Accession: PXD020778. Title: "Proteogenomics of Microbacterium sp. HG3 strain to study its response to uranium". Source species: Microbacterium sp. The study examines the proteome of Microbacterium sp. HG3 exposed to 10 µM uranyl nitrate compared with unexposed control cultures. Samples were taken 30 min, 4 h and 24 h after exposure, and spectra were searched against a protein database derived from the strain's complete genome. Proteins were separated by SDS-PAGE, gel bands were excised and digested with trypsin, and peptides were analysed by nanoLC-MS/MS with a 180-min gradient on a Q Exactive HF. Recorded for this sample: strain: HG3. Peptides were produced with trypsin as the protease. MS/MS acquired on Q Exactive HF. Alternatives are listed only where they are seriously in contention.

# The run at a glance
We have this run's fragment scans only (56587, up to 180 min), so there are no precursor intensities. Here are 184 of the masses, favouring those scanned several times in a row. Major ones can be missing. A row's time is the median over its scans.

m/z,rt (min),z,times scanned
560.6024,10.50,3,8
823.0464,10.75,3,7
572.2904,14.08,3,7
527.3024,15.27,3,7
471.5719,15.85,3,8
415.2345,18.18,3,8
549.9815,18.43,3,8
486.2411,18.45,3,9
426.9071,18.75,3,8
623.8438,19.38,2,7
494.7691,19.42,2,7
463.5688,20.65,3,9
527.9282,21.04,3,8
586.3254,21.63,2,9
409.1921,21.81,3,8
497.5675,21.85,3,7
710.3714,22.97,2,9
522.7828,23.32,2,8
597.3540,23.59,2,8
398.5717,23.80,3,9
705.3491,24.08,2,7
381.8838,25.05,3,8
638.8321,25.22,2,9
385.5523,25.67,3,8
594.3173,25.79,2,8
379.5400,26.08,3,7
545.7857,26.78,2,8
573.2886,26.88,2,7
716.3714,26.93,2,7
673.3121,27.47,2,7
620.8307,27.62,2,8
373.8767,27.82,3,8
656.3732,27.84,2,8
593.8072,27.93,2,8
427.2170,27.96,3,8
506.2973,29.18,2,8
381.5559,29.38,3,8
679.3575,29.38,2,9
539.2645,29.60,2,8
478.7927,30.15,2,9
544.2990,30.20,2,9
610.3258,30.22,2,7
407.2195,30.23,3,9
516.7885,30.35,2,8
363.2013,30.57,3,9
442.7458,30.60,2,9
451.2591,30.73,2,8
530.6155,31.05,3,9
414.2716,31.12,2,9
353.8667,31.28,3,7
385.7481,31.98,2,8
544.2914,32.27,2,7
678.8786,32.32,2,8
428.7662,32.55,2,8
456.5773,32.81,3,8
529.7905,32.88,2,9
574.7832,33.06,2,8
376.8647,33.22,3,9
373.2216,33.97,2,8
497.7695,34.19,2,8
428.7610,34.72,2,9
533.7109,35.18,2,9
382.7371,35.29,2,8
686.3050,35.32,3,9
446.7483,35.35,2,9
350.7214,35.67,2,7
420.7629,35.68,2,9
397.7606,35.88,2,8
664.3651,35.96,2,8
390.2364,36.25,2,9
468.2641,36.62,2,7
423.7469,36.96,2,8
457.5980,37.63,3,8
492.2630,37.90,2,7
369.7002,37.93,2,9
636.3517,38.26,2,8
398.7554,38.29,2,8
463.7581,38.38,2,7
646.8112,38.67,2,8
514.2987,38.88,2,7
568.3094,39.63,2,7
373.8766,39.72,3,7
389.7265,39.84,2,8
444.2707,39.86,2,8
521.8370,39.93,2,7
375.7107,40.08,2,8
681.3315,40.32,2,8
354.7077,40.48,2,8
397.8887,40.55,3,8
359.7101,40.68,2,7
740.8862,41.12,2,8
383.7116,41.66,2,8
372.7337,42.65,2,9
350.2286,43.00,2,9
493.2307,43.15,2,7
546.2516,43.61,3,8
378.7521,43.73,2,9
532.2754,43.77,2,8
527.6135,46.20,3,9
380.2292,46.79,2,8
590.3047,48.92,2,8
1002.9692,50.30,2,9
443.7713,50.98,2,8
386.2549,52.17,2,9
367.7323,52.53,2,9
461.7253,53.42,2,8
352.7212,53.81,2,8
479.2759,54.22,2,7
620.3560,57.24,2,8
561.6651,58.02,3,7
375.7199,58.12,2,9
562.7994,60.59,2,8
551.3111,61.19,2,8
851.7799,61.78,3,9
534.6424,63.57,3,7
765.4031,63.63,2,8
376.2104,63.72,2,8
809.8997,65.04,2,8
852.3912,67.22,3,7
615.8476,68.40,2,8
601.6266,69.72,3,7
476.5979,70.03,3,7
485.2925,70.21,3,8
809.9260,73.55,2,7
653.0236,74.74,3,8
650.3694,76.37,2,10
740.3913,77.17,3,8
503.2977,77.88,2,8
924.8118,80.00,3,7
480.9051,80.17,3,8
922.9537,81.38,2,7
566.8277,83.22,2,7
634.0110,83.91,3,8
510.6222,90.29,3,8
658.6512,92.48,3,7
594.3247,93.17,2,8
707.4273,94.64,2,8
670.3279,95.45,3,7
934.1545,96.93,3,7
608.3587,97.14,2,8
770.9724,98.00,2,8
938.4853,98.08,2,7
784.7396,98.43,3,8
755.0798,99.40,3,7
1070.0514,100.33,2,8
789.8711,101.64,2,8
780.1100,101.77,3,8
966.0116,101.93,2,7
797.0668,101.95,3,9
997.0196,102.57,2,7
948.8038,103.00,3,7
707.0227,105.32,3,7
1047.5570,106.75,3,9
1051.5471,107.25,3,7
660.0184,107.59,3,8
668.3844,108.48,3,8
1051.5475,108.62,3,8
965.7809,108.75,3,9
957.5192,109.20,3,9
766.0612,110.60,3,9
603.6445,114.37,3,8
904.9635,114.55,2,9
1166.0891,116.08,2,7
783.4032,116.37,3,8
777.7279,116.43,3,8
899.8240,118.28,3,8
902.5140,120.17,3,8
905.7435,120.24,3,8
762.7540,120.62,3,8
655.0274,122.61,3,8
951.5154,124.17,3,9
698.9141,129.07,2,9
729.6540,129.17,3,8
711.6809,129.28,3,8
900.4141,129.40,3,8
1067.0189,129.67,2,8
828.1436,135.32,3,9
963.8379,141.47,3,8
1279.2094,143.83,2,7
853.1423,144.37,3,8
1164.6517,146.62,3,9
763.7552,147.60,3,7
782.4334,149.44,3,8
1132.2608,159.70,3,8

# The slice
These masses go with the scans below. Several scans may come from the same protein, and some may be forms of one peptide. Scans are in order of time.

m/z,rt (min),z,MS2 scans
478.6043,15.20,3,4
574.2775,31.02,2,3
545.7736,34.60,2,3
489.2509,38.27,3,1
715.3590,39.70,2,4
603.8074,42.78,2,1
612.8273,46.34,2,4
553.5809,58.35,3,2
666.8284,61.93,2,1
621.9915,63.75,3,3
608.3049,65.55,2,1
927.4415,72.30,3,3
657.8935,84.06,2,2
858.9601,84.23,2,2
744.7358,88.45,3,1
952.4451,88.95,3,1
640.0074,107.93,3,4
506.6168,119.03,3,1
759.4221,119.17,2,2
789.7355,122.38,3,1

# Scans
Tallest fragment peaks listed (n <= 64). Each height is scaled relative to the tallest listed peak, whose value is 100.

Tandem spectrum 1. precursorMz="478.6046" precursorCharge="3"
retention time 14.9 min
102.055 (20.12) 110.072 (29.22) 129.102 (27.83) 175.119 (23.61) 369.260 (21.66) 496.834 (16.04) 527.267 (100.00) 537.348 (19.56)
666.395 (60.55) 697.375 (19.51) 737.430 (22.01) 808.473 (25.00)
Peptide matches: {"RLVPAEAAVSAHGR": "secure, 99%"}
Peak labels:
102.06  E immonium
110.07  H immonium
175.12  y1
369.26  b3
527.27  y5
537.35  b5
666.40  b6
697.38  y7
737.43  b7
808.47  b8

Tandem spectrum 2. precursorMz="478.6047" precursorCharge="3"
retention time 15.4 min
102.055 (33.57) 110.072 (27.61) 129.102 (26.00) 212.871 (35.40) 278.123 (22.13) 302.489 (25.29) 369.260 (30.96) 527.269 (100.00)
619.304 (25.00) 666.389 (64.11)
The same precursor as scan 1. Shared peaks include that scan's b3, b6 and y5.
Peptide matches: {"RLVPAEAAVSAHGR": "uncertain, 60%", "anything else": "uncertain, 40%"}
Peak labels:
102.06  E immonium
110.07  H immonium
369.26  b3
527.27  y5
666.39  b6

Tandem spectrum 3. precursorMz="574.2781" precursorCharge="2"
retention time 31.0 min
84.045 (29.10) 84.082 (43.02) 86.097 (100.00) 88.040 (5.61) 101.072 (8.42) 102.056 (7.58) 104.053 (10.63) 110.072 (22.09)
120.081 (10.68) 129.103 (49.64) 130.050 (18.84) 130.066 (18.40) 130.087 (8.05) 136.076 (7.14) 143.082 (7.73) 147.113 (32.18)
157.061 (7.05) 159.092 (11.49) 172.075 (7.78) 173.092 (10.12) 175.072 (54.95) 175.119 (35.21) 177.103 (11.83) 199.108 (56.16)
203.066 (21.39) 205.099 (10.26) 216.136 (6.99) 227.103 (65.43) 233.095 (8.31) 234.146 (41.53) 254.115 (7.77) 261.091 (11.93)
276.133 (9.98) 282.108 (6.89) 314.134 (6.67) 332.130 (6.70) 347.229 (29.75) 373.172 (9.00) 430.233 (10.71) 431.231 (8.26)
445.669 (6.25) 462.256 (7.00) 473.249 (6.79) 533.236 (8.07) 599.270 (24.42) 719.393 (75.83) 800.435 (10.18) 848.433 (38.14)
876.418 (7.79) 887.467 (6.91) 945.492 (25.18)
Peptide matches: {"DSPESGIDISK": "secure, 99%"}
Peak labels:
84.05  E-H2O immonium
84.08  K-NH3 immonium
86.10  L/I immonium
88.04  a1
102.06  E immonium
129.10  y1-H2O
130.09  y1-NH3
147.11  y1
175.07  a2
199.11  internal PE-CO
203.07  b2
216.14  y2-H2O
227.10  internal PE
234.15  y2
282.11  b3-H2O
314.13  internal SPE
347.23  y3
373.17  internal SGID
462.26  y4
473.25  y9²⁺
599.27  internal PESGID
719.39  y7
848.43  y8
945.49  y9

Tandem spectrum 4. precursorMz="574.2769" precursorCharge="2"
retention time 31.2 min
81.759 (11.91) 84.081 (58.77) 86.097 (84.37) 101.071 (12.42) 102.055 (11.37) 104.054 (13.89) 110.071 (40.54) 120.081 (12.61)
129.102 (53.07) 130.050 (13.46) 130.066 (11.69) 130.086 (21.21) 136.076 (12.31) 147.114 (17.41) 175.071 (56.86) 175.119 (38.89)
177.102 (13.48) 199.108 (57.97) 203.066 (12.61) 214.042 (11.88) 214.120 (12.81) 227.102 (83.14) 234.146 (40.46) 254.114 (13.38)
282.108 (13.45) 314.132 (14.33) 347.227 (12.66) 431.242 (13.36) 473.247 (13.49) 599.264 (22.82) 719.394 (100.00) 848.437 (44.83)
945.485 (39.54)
Same precursor as scan 3 and at about the same time. Recurring here: that scan's b2, y1, y2, y3, y7, y8, y9 and y9²⁺.
Peptide matches: {"DSPESGIDISK": "secure, 99%"}
Peak labels:
84.08  K-NH3 immonium
86.10  L/I immonium
102.06  E immonium
129.10  y1-H2O
130.09  y1-NH3
147.11  y1
175.07  a2
199.11  internal PE-CO
203.07  b2
227.10  internal PE
234.15  y2
282.11  b3-H2O
347.23  y3
473.25  y9²⁺
599.26  internal PESGID
719.39  y7
848.44  y8
945.49  y9

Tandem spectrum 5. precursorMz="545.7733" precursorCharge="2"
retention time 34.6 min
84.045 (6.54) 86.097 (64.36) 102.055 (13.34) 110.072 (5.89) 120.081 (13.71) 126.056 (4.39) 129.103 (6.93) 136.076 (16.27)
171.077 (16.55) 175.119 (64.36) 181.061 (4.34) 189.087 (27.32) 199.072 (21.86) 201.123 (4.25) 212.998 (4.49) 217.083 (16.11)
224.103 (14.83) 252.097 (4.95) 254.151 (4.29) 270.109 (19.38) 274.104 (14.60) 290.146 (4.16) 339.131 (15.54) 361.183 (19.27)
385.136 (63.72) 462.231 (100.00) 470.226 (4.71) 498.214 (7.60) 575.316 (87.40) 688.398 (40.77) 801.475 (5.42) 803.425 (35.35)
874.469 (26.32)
Peptide matches: {"ESADLLTADR": "secure, 99%"}
Protein: CobQ/CobB/MinD/ParA nucleotide binding domain-containing protein (MLI01_11030, A0A4Y4B396, Microbacterium maritypicum)
Peak labels:
84.05  E-H2O immonium
86.10  L/I immonium
102.06  a1
175.12  y1
189.09  a2
199.07  b2-H2O
217.08  b2
270.11  b3-H2O
274.10  internal SAD
290.15  y2
361.18  y3
385.14  b4-H2O
462.23  y4
575.32  y5
688.40  y6
803.43  y7
874.47  y8

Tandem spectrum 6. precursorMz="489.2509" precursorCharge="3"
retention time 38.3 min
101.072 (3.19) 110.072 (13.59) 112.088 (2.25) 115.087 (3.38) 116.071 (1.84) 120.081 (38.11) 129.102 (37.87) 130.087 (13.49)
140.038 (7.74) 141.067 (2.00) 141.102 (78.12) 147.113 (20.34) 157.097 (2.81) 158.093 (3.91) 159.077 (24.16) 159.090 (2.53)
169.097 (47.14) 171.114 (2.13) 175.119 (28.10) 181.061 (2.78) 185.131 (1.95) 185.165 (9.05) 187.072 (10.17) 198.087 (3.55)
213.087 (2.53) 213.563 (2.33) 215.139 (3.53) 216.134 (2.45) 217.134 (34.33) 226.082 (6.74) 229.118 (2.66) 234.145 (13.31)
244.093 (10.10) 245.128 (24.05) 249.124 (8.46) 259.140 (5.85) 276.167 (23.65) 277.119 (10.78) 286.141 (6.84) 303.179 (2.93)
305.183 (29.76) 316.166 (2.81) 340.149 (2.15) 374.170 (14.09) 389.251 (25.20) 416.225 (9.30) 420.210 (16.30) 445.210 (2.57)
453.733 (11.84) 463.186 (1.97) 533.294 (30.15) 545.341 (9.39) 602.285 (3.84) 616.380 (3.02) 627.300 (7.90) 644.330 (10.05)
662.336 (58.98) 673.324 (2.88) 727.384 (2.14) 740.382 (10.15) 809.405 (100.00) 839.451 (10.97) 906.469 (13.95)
Peptide matches: no reliable match
Several fragments fit a peptide of similar m/z: APFEIDASK [z=2] - y1 147.11, b2 169.10, y2 234.15, y3 305.18, b3 316.17, y4 420.21, b4 445.21, y5 533.29, y6 662.34, b6 673.32, y7 809.41

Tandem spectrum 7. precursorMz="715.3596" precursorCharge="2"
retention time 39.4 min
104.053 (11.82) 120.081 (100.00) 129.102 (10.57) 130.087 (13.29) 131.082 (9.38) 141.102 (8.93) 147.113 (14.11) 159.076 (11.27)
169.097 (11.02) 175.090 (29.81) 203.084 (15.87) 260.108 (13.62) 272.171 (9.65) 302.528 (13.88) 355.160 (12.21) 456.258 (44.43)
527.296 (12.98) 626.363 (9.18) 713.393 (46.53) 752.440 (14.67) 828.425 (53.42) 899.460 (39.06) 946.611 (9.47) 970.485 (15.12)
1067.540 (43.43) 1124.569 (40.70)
Peptide matches: {"SAFGPAADSVAPSPR": "secure, 99%"}
Peak labels:
120.08  F immonium
131.08  a2
141.10  internal PA-CO
159.08  b2
169.10  internal PA
272.17  y2
355.16  internal PAAD
456.26  y4
527.30  y5
626.36  y6
713.39  y7
828.43  y8
899.46  y9
970.49  y10
1067.54  y11
1124.57  y12

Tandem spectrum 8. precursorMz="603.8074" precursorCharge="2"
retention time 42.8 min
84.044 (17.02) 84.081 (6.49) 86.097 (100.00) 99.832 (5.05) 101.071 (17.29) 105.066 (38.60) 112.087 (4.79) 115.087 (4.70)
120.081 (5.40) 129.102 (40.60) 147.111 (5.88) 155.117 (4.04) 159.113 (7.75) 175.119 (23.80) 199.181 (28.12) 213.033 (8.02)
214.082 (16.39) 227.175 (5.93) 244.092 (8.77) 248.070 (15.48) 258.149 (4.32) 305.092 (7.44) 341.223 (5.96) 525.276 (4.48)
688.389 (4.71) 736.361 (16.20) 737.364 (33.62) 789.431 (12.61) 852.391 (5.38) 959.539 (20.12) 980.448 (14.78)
Peptide matches: {"SC[+57.0215]GLTVEIEAK": "secure, 99%"}
Protein: Transcriptional repressor (NMQ05_17365, A0ACD4B642, Microbacterium maritypicum)
Peak labels:
84.04  E-H2O immonium
84.08  K-NH3 immonium
86.10  L/I immonium
129.10  y1-H2O
147.11  y1
248.07  b2
305.09  b3
688.39  y6
789.43  y7
959.54  y9

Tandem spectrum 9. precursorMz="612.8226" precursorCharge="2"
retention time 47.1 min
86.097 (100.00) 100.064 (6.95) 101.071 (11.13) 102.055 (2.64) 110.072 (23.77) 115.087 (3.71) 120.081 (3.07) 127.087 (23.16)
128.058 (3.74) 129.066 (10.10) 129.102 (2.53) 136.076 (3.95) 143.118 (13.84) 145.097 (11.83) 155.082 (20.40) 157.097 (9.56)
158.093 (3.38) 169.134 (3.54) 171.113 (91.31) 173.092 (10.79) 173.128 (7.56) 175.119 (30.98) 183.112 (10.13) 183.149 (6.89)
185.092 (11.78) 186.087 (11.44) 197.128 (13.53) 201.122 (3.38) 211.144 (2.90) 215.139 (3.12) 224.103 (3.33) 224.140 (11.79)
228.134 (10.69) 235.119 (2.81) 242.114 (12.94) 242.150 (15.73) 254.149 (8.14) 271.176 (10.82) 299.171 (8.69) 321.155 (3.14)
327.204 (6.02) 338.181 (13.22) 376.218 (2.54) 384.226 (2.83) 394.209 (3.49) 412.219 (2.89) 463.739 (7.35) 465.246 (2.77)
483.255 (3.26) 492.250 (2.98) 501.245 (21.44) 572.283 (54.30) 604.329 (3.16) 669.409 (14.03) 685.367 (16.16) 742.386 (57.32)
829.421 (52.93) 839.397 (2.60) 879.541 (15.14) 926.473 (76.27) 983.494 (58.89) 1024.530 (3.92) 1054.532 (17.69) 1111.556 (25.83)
Peptide matches: {"LGAGPSGLAYYR": "secure, 99%"}
Protein: SGNH/GDSL hydrolase family protein (PWF71_08345, A0AAJ5VEG2, Microbacterium maritypicum)
Peak labels:
86.10  L/I immonium
101.07  internal GA-CO
127.09  internal GP-CO
129.07  internal GA
136.08  Y immonium
143.12  a2
155.08  internal GP
157.10  internal PS-CO
158.09  y1-NH3
171.11  b2
175.12  y1
185.09  internal PS
186.09  internal GAG
224.10  internal GPS-H2O
224.14  b3-H2O
242.11  internal GPS
242.15  b3
271.18  a4
299.17  b4
321.16  y2-NH3
338.18  y2
463.74  y8²⁺
465.25  b6-H2O
483.26  b6
492.25  y9²⁺
501.25  y3
572.28  y4
685.37  y5
742.39  y6
829.42  y7
926.47  y8
983.49  y9
1054.53  y10
1111.56  y11

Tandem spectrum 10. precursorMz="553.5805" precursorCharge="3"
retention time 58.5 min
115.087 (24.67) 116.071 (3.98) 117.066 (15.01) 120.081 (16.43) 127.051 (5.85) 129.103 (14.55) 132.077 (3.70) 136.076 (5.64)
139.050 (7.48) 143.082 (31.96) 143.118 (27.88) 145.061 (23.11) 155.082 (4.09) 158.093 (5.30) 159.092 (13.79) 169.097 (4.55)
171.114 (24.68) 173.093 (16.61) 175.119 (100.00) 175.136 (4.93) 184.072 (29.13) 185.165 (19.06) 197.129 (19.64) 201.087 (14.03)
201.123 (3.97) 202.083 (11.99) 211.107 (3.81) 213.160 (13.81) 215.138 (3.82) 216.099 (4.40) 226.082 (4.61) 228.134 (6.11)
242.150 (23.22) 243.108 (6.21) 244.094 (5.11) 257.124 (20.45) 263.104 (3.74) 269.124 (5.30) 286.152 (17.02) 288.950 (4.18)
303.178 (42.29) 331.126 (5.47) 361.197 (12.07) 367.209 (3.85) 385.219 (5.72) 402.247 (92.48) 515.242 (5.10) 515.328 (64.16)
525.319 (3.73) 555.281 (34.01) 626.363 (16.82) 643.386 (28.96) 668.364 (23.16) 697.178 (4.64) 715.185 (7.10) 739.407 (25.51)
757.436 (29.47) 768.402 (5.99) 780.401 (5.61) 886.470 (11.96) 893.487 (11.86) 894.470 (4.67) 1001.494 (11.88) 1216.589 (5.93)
Peptide matches: unidentified

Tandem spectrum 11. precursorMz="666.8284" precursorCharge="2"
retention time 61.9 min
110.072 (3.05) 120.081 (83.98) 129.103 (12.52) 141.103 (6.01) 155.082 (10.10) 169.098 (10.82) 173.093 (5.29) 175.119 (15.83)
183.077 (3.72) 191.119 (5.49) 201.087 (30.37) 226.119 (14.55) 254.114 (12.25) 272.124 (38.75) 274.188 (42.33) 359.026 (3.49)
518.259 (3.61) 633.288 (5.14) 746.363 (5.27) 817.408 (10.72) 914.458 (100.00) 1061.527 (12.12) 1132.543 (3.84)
Peptide matches: {"EAAFPALDEDVR": "secure, 99%"}
Protein: Non-homologous end joining protein Ku (ku, A0A4Y4B3F3, Microbacterium maritypicum)
Peak labels:
120.08  F immonium
141.10  internal PA-CO
169.10  internal PA
173.09  a2
175.12  y1
183.08  b2-H2O
201.09  b2
254.11  b3-H2O
272.12  b3
274.19  y2
518.26  y4
633.29  y5
746.36  y6
817.41  y7
914.46  y8
1061.53  y9

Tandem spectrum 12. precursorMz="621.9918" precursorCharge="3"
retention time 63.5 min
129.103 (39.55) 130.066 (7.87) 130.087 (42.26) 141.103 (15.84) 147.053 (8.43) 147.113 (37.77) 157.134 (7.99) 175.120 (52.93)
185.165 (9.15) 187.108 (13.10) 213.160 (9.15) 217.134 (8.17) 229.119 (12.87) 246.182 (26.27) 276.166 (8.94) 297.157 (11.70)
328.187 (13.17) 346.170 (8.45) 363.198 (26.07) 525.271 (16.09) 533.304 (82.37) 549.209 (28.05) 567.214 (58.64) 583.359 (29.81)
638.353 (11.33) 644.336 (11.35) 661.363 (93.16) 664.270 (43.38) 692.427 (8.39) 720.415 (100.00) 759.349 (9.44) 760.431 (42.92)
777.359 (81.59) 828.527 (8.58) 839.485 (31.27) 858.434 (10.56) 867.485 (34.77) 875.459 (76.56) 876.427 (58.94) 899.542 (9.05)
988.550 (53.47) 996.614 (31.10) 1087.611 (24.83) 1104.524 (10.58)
Peptide matches: {"EHANDPIVLDVQGLSTR": "secure, 99%"}
Peak labels:
175.12  y1
185.17  internal IV-CO
213.16  internal IV
229.12  internal LD
276.17  y2
328.19  internal VLD
346.17  y3-NH3
363.20  y3
533.30  y5
549.21  b5-H2O
567.21  b5
644.34  y6-NH3
661.36  y6
664.27  b6
759.35  b7-H2O
760.43  y7
777.36  b7
858.43  y8-NH3
875.46  y8
876.43  b8
988.55  y9
1087.61  y10
1104.52  b10

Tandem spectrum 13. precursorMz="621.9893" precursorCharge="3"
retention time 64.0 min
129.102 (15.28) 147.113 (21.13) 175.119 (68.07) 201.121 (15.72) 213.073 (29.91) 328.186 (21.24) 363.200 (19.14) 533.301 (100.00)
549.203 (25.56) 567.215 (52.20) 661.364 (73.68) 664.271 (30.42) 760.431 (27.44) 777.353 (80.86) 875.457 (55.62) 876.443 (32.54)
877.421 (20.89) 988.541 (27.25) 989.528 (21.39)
Same precursor as scan 12 and at about the same time. The peaks in common include that scan's b7, y1, y3, y5, y6, y7, y8 and y9.
Peptide matches: {"EHANDPIVLDVQGLSTR": "secure, 99%"}
Peak labels:
175.12  y1
328.19  internal VLD
363.20  y3
533.30  y5
549.20  b5-H2O
567.22  b5
661.36  y6
664.27  b6
760.43  y7
777.35  b7
875.46  y8
988.54  y9

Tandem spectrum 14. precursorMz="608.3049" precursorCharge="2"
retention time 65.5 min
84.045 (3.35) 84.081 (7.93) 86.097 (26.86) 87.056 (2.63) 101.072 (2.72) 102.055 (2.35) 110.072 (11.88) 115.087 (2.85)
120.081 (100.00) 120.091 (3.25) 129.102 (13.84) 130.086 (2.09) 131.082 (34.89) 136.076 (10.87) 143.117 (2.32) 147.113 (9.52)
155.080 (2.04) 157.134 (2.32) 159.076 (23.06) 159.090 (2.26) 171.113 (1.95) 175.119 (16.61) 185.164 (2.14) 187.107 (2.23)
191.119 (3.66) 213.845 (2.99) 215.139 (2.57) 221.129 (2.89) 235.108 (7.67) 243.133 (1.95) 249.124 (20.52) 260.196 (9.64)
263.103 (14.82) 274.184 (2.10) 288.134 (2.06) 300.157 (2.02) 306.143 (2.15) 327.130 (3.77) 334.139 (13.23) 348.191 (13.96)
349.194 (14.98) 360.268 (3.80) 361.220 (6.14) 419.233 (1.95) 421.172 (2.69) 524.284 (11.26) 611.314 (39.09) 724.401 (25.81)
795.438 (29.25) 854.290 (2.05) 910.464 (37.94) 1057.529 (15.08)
Peptide matches: {"SAFDALSYSVR": "secure, 99%"}
Peak labels:
86.10  L/I immonium
120.08  F immonium
131.08  a2
136.08  Y immonium
159.08  b2
175.12  y1
187.11  internal SV
235.11  internal FD-CO
263.10  internal FD
274.18  y2
288.13  b3-H2O
300.16  internal DAL
306.14  b3
334.14  internal AFD
361.22  y3
421.17  b4
524.28  y4
611.31  y5
724.40  y6
795.44  y7
910.46  y8
1057.53  y9

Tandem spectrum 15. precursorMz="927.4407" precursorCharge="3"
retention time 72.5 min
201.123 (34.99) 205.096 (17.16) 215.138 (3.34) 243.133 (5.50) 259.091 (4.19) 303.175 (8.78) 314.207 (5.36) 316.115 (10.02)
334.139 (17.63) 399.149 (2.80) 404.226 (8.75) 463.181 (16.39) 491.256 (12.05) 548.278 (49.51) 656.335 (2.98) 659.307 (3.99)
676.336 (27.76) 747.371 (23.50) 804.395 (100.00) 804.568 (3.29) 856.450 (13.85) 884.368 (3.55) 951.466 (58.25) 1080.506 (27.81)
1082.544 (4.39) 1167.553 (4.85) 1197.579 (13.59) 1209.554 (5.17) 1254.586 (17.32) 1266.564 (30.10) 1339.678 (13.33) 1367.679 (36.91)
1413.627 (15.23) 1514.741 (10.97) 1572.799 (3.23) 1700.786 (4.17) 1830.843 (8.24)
Peptide matches: {"SILEQERPEDGIFGEEFGAQGSTQR": "secure, 99%"}
Peak labels:
201.12  b2
205.10  internal FG
215.14  internal LE-CO
243.13  internal LE
259.09  internal EE
303.18  y2
314.21  b3
316.12  internal GEE
334.14  internal FGE
399.15  internal PEDG
404.23  y3
463.18  internal FGEE
491.26  y4
548.28  y5
659.31  y6-NH3
676.34  y6
747.37  y7
804.40  y8
856.45  b7
951.47  y9
1080.51  y10
1082.54  b9
1197.58  b10
1209.55  y11
1254.59  b11
1266.56  y12
1339.68  a12
1367.68  b12
1413.63  y13
1514.74  b13
1700.79  b15

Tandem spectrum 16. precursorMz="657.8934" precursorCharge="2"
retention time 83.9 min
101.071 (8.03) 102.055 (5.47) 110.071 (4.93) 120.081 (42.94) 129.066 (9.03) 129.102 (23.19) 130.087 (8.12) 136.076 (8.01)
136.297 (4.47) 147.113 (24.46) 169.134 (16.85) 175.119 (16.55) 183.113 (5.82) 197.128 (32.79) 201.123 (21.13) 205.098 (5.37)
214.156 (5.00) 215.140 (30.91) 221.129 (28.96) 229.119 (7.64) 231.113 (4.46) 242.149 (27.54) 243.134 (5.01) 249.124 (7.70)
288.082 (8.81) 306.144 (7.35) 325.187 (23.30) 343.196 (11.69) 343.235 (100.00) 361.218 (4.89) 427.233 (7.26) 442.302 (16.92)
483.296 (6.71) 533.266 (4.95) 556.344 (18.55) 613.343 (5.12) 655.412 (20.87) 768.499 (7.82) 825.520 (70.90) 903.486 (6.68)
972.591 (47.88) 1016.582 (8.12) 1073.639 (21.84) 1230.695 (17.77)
Peptide matches: {"GALTFGLVNVPVK": "secure, 99%"}
Protein: Non-homologous end joining protein Ku (ku, A0A4Y4B3F3, Microbacterium maritypicum)
Peak labels:
101.07  a2
120.08  F immonium
129.07  b2
129.10  y1-H2O
130.09  y1-NH3
147.11  y1
169.13  internal VP-CO
197.13  internal VP
205.10  internal FG
214.16  a3
215.14  internal LT
221.13  internal TF-CO
231.11  internal TF-H2O
242.15  b3
249.12  internal TF
306.14  internal TFG
325.19  b4-H2O
343.20  b4
343.24  y3
442.30  y4
556.34  y5
655.41  y6
768.50  y7
825.52  y8
972.59  y9
1073.64  y10

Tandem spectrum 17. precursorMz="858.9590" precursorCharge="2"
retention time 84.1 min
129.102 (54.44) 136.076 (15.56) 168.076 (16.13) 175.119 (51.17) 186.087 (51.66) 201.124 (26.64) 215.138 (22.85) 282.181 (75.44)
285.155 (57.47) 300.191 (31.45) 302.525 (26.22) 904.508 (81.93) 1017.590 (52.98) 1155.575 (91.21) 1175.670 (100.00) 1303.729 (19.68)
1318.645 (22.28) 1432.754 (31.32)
Peptide matches: {"QGVEQGTLSLDTILSR": "probable, 90%"}
Peak labels:
168.08  b2-H2O
175.12  y1
186.09  b2
201.12  internal LS
215.14  internal TL
285.16  b3
904.51  y8
1017.59  y9
1175.67  y11
1303.73  y12
1432.75  y13

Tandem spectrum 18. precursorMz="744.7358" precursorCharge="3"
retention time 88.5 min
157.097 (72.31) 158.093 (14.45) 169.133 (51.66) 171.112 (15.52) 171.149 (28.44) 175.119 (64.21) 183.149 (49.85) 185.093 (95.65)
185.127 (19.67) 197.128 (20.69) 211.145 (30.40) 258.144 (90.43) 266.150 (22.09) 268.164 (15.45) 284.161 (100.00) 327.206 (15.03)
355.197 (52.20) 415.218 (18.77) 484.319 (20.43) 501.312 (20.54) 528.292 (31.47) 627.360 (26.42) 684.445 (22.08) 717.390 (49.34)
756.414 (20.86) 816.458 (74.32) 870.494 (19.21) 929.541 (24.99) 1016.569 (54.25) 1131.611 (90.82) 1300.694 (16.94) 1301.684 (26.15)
Peptide matches: not identified
Several fragments fit a peptide of similar m/z: SPVAPLPMHGFNLLEVGPAGAR [z=3] - y1 175.12, b2 185.09, b3 284.16, b4 355.20, y6 528.29, y7 627.36, y13 1300.69

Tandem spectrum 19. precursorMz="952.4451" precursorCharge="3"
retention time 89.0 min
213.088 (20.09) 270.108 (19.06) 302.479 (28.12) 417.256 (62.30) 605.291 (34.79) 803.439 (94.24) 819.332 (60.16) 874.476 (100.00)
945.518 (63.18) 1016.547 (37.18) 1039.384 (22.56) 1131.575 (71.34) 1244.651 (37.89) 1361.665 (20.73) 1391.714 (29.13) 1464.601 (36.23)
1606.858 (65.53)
Peptide matches: {"MRDEATDYGPDAAAFLDAAAGTLDGGKR": "probable, 90%"}
Peak labels:
213.09  internal PD
270.11  internal GPD
417.26  y4
803.44  y8
819.33  b7
874.48  y9
945.52  y10
1016.55  y11
1131.58  y12
1244.65  y13
1391.71  y14
1464.60  b14

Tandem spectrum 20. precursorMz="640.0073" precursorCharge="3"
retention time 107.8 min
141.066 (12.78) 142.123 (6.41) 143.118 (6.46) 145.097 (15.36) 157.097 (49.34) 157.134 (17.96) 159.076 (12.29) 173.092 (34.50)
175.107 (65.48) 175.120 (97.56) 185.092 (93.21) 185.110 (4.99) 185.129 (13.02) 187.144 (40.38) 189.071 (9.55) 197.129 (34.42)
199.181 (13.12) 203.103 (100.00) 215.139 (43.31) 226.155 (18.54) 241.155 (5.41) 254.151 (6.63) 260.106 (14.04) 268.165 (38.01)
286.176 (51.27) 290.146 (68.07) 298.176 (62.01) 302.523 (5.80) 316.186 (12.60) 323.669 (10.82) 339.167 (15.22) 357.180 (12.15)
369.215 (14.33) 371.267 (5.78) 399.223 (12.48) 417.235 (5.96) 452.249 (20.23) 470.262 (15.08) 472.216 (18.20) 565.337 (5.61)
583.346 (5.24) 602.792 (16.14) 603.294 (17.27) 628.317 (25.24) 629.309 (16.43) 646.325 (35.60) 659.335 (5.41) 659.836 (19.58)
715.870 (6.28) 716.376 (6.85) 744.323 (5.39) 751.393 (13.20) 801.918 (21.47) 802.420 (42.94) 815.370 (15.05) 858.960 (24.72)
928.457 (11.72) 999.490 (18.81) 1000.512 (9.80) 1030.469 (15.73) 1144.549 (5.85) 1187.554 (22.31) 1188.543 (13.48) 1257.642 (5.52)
Peptide matches: {"TTITALLGMALADAREDR": "secure, 99%"}
Protein: CobQ/CobB/MinD/ParA nucleotide binding domain-containing protein (MLI01_11030, A0A4Y4B396, Microbacterium maritypicum)
Peak labels:
145.10  internal TA-CO
157.13  internal AL-CO
173.09  internal TA
175.11  a2
175.12  y1
185.09  b2-H2O
185.13  internal AL
187.14  internal TI-CO
189.07  internal GM
197.13  internal TI-H2O
203.10  b2
215.14  internal TI
260.11  internal GMA
268.17  internal ITA-H2O
286.18  internal ITA
290.15  y2
298.18  b3-H2O
316.19  b3
323.67  y5²⁺
399.22  b4-H2O
417.24  b4
470.26  b5-H2O
472.22  internal DARE
583.35  b6-H2O
602.79  y11²⁺
603.29  y11²⁺ M+1
628.32  y5-H2O
629.31  y5-NH3
646.33  y5
659.34  y12²⁺
715.87  y13²⁺
716.38  y13²⁺ M+1
744.32  y6-NH3
751.39  y14²⁺
801.92  y15²⁺
815.37  y7-NH3
928.46  y8-NH3
999.49  y9-NH3
1187.55  y11-NH3

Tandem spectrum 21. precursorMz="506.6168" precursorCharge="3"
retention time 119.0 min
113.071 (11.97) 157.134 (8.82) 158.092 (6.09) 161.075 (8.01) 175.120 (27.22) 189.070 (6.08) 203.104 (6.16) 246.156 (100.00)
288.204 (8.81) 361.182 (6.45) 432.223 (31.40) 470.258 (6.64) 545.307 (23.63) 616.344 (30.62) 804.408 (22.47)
Relative to scan 20, this peptide measures about 400.17 Da lighter. Shared peaks include that scan's b2 and y1. Shifted by that mass: that scan's y5 to 246.16 (y2 here).
Peptide matches: {"TTITALLGMALADAR": "secure, 99%"}
Protein: CobQ/CobB/MinD/ParA nucleotide binding domain-containing protein (MLI01_11030, A0A4Y4B396, Microbacterium maritypicum)
Peak labels:
158.09  y1-NH3
161.08  internal GM-CO
175.12  y1
189.07  internal GM
203.10  b2
246.16  y2
361.18  y3
432.22  y4
470.26  b5-H2O
545.31  y5
616.34  y6
804.41  y8

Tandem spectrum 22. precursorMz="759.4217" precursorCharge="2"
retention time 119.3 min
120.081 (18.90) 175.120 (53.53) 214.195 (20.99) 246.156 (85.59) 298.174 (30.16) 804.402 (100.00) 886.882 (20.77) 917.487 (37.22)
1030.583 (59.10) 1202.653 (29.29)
The same neutral mass as scan 21, in a different charge state and at about the same time. Recurring here: scan 21's y1, y2 and y8.
Peptide matches: {"TTITALLGMALADAR": "probable, 90%"}
Protein: CobQ/CobB/MinD/ParA nucleotide binding domain-containing protein (MLI01_11030, A0A4Y4B396, Microbacterium maritypicum)
Peak labels:
175.12  y1
246.16  y2
298.17  b3-H2O
804.40  y8
917.49  y9
1202.65  y12

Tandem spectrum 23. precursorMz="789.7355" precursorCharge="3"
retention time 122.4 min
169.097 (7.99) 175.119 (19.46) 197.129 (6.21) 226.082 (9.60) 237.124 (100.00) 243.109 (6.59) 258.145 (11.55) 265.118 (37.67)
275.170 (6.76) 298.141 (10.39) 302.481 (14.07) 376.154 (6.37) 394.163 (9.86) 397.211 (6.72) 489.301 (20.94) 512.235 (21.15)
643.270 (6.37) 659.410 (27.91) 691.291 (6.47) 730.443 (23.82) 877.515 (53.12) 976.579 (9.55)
Peptide matches: {"TYEPAEVDMINQVFAGLTLQK": "probable, 90%"}
Peak labels:
169.10  internal PA
237.12  a2
243.11  internal NQ
258.15  y2-NH3
265.12  b2
275.17  y2
298.14  internal EPA
376.15  b3-H2O
394.16  b3
489.30  y4
512.24  internal PAEVD
643.27  internal PAEVDM
659.41  y6
691.29  b6
730.44  y7
877.52  y8
976.58  y9

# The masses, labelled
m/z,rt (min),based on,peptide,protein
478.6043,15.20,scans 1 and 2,RLVPAEAAVSAHGR,-
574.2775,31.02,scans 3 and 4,DSPESGIDISK,-
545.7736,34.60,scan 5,ESADLLTADR,CobQ/CobB/MinD/ParA nucleotide binding domain-containing protein (A0A4Y4B396)
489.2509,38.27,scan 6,unlabelled,-
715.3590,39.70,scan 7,SAFGPAADSVAPSPR,-
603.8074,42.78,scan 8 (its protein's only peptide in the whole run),SC[+57.0215]GLTVEIEAK,Transcriptional repressor (A0ACD4B642) (rests on one peptide)
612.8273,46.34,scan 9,LGAGPSGLAYYR,SGNH/GDSL hydrolase family protein (A0AAJ5VEG2)
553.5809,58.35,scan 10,unlabelled,-
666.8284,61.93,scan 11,EAAFPALDEDVR,Non-homologous end joining protein Ku (A0A4Y4B3F3)
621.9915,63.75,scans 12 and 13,EHANDPIVLDVQGLSTR,-
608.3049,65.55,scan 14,SAFDALSYSVR,-
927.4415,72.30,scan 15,SILEQERPEDGIFGEEFGAQGSTQR,-
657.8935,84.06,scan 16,GALTFGLVNVPVK,Non-homologous end joining protein Ku (A0A4Y4B3F3)
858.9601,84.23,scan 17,QGVEQGTLSLDTILSR,-
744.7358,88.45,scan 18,unlabelled,-
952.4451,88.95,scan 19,MRDEATDYGPDAAAFLDAAAGTLDGGKR,-
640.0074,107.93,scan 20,TTITALLGMALADAREDR,CobQ/CobB/MinD/ParA nucleotide binding domain-containing protein (A0A4Y4B396)
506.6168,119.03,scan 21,TTITALLGMALADAR,CobQ/CobB/MinD/ParA nucleotide binding domain-containing protein (A0A4Y4B396)
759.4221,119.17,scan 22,TTITALLGMALADAR,CobQ/CobB/MinD/ParA nucleotide binding domain-containing protein (A0A4Y4B396)
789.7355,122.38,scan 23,TYEPAEVDMINQVFAGLTLQK,-

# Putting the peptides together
- Scans 5, 20, 21 and 22: 3 peptides of CobQ/CobB/MinD/ParA nucleotide binding domain-containing protein (MLI01_11030, A0A4Y4B396, Microbacterium maritypicum). These scans cover residues 255-264 and 333-350 of its 567 residues.
- Scans 11 and 16: 2 peptides of Non-homologous end joining protein Ku (ku, A0A4Y4B3F3, Microbacterium maritypicum). These scans cover residues 12-24 and 175-186 of its 274 residues.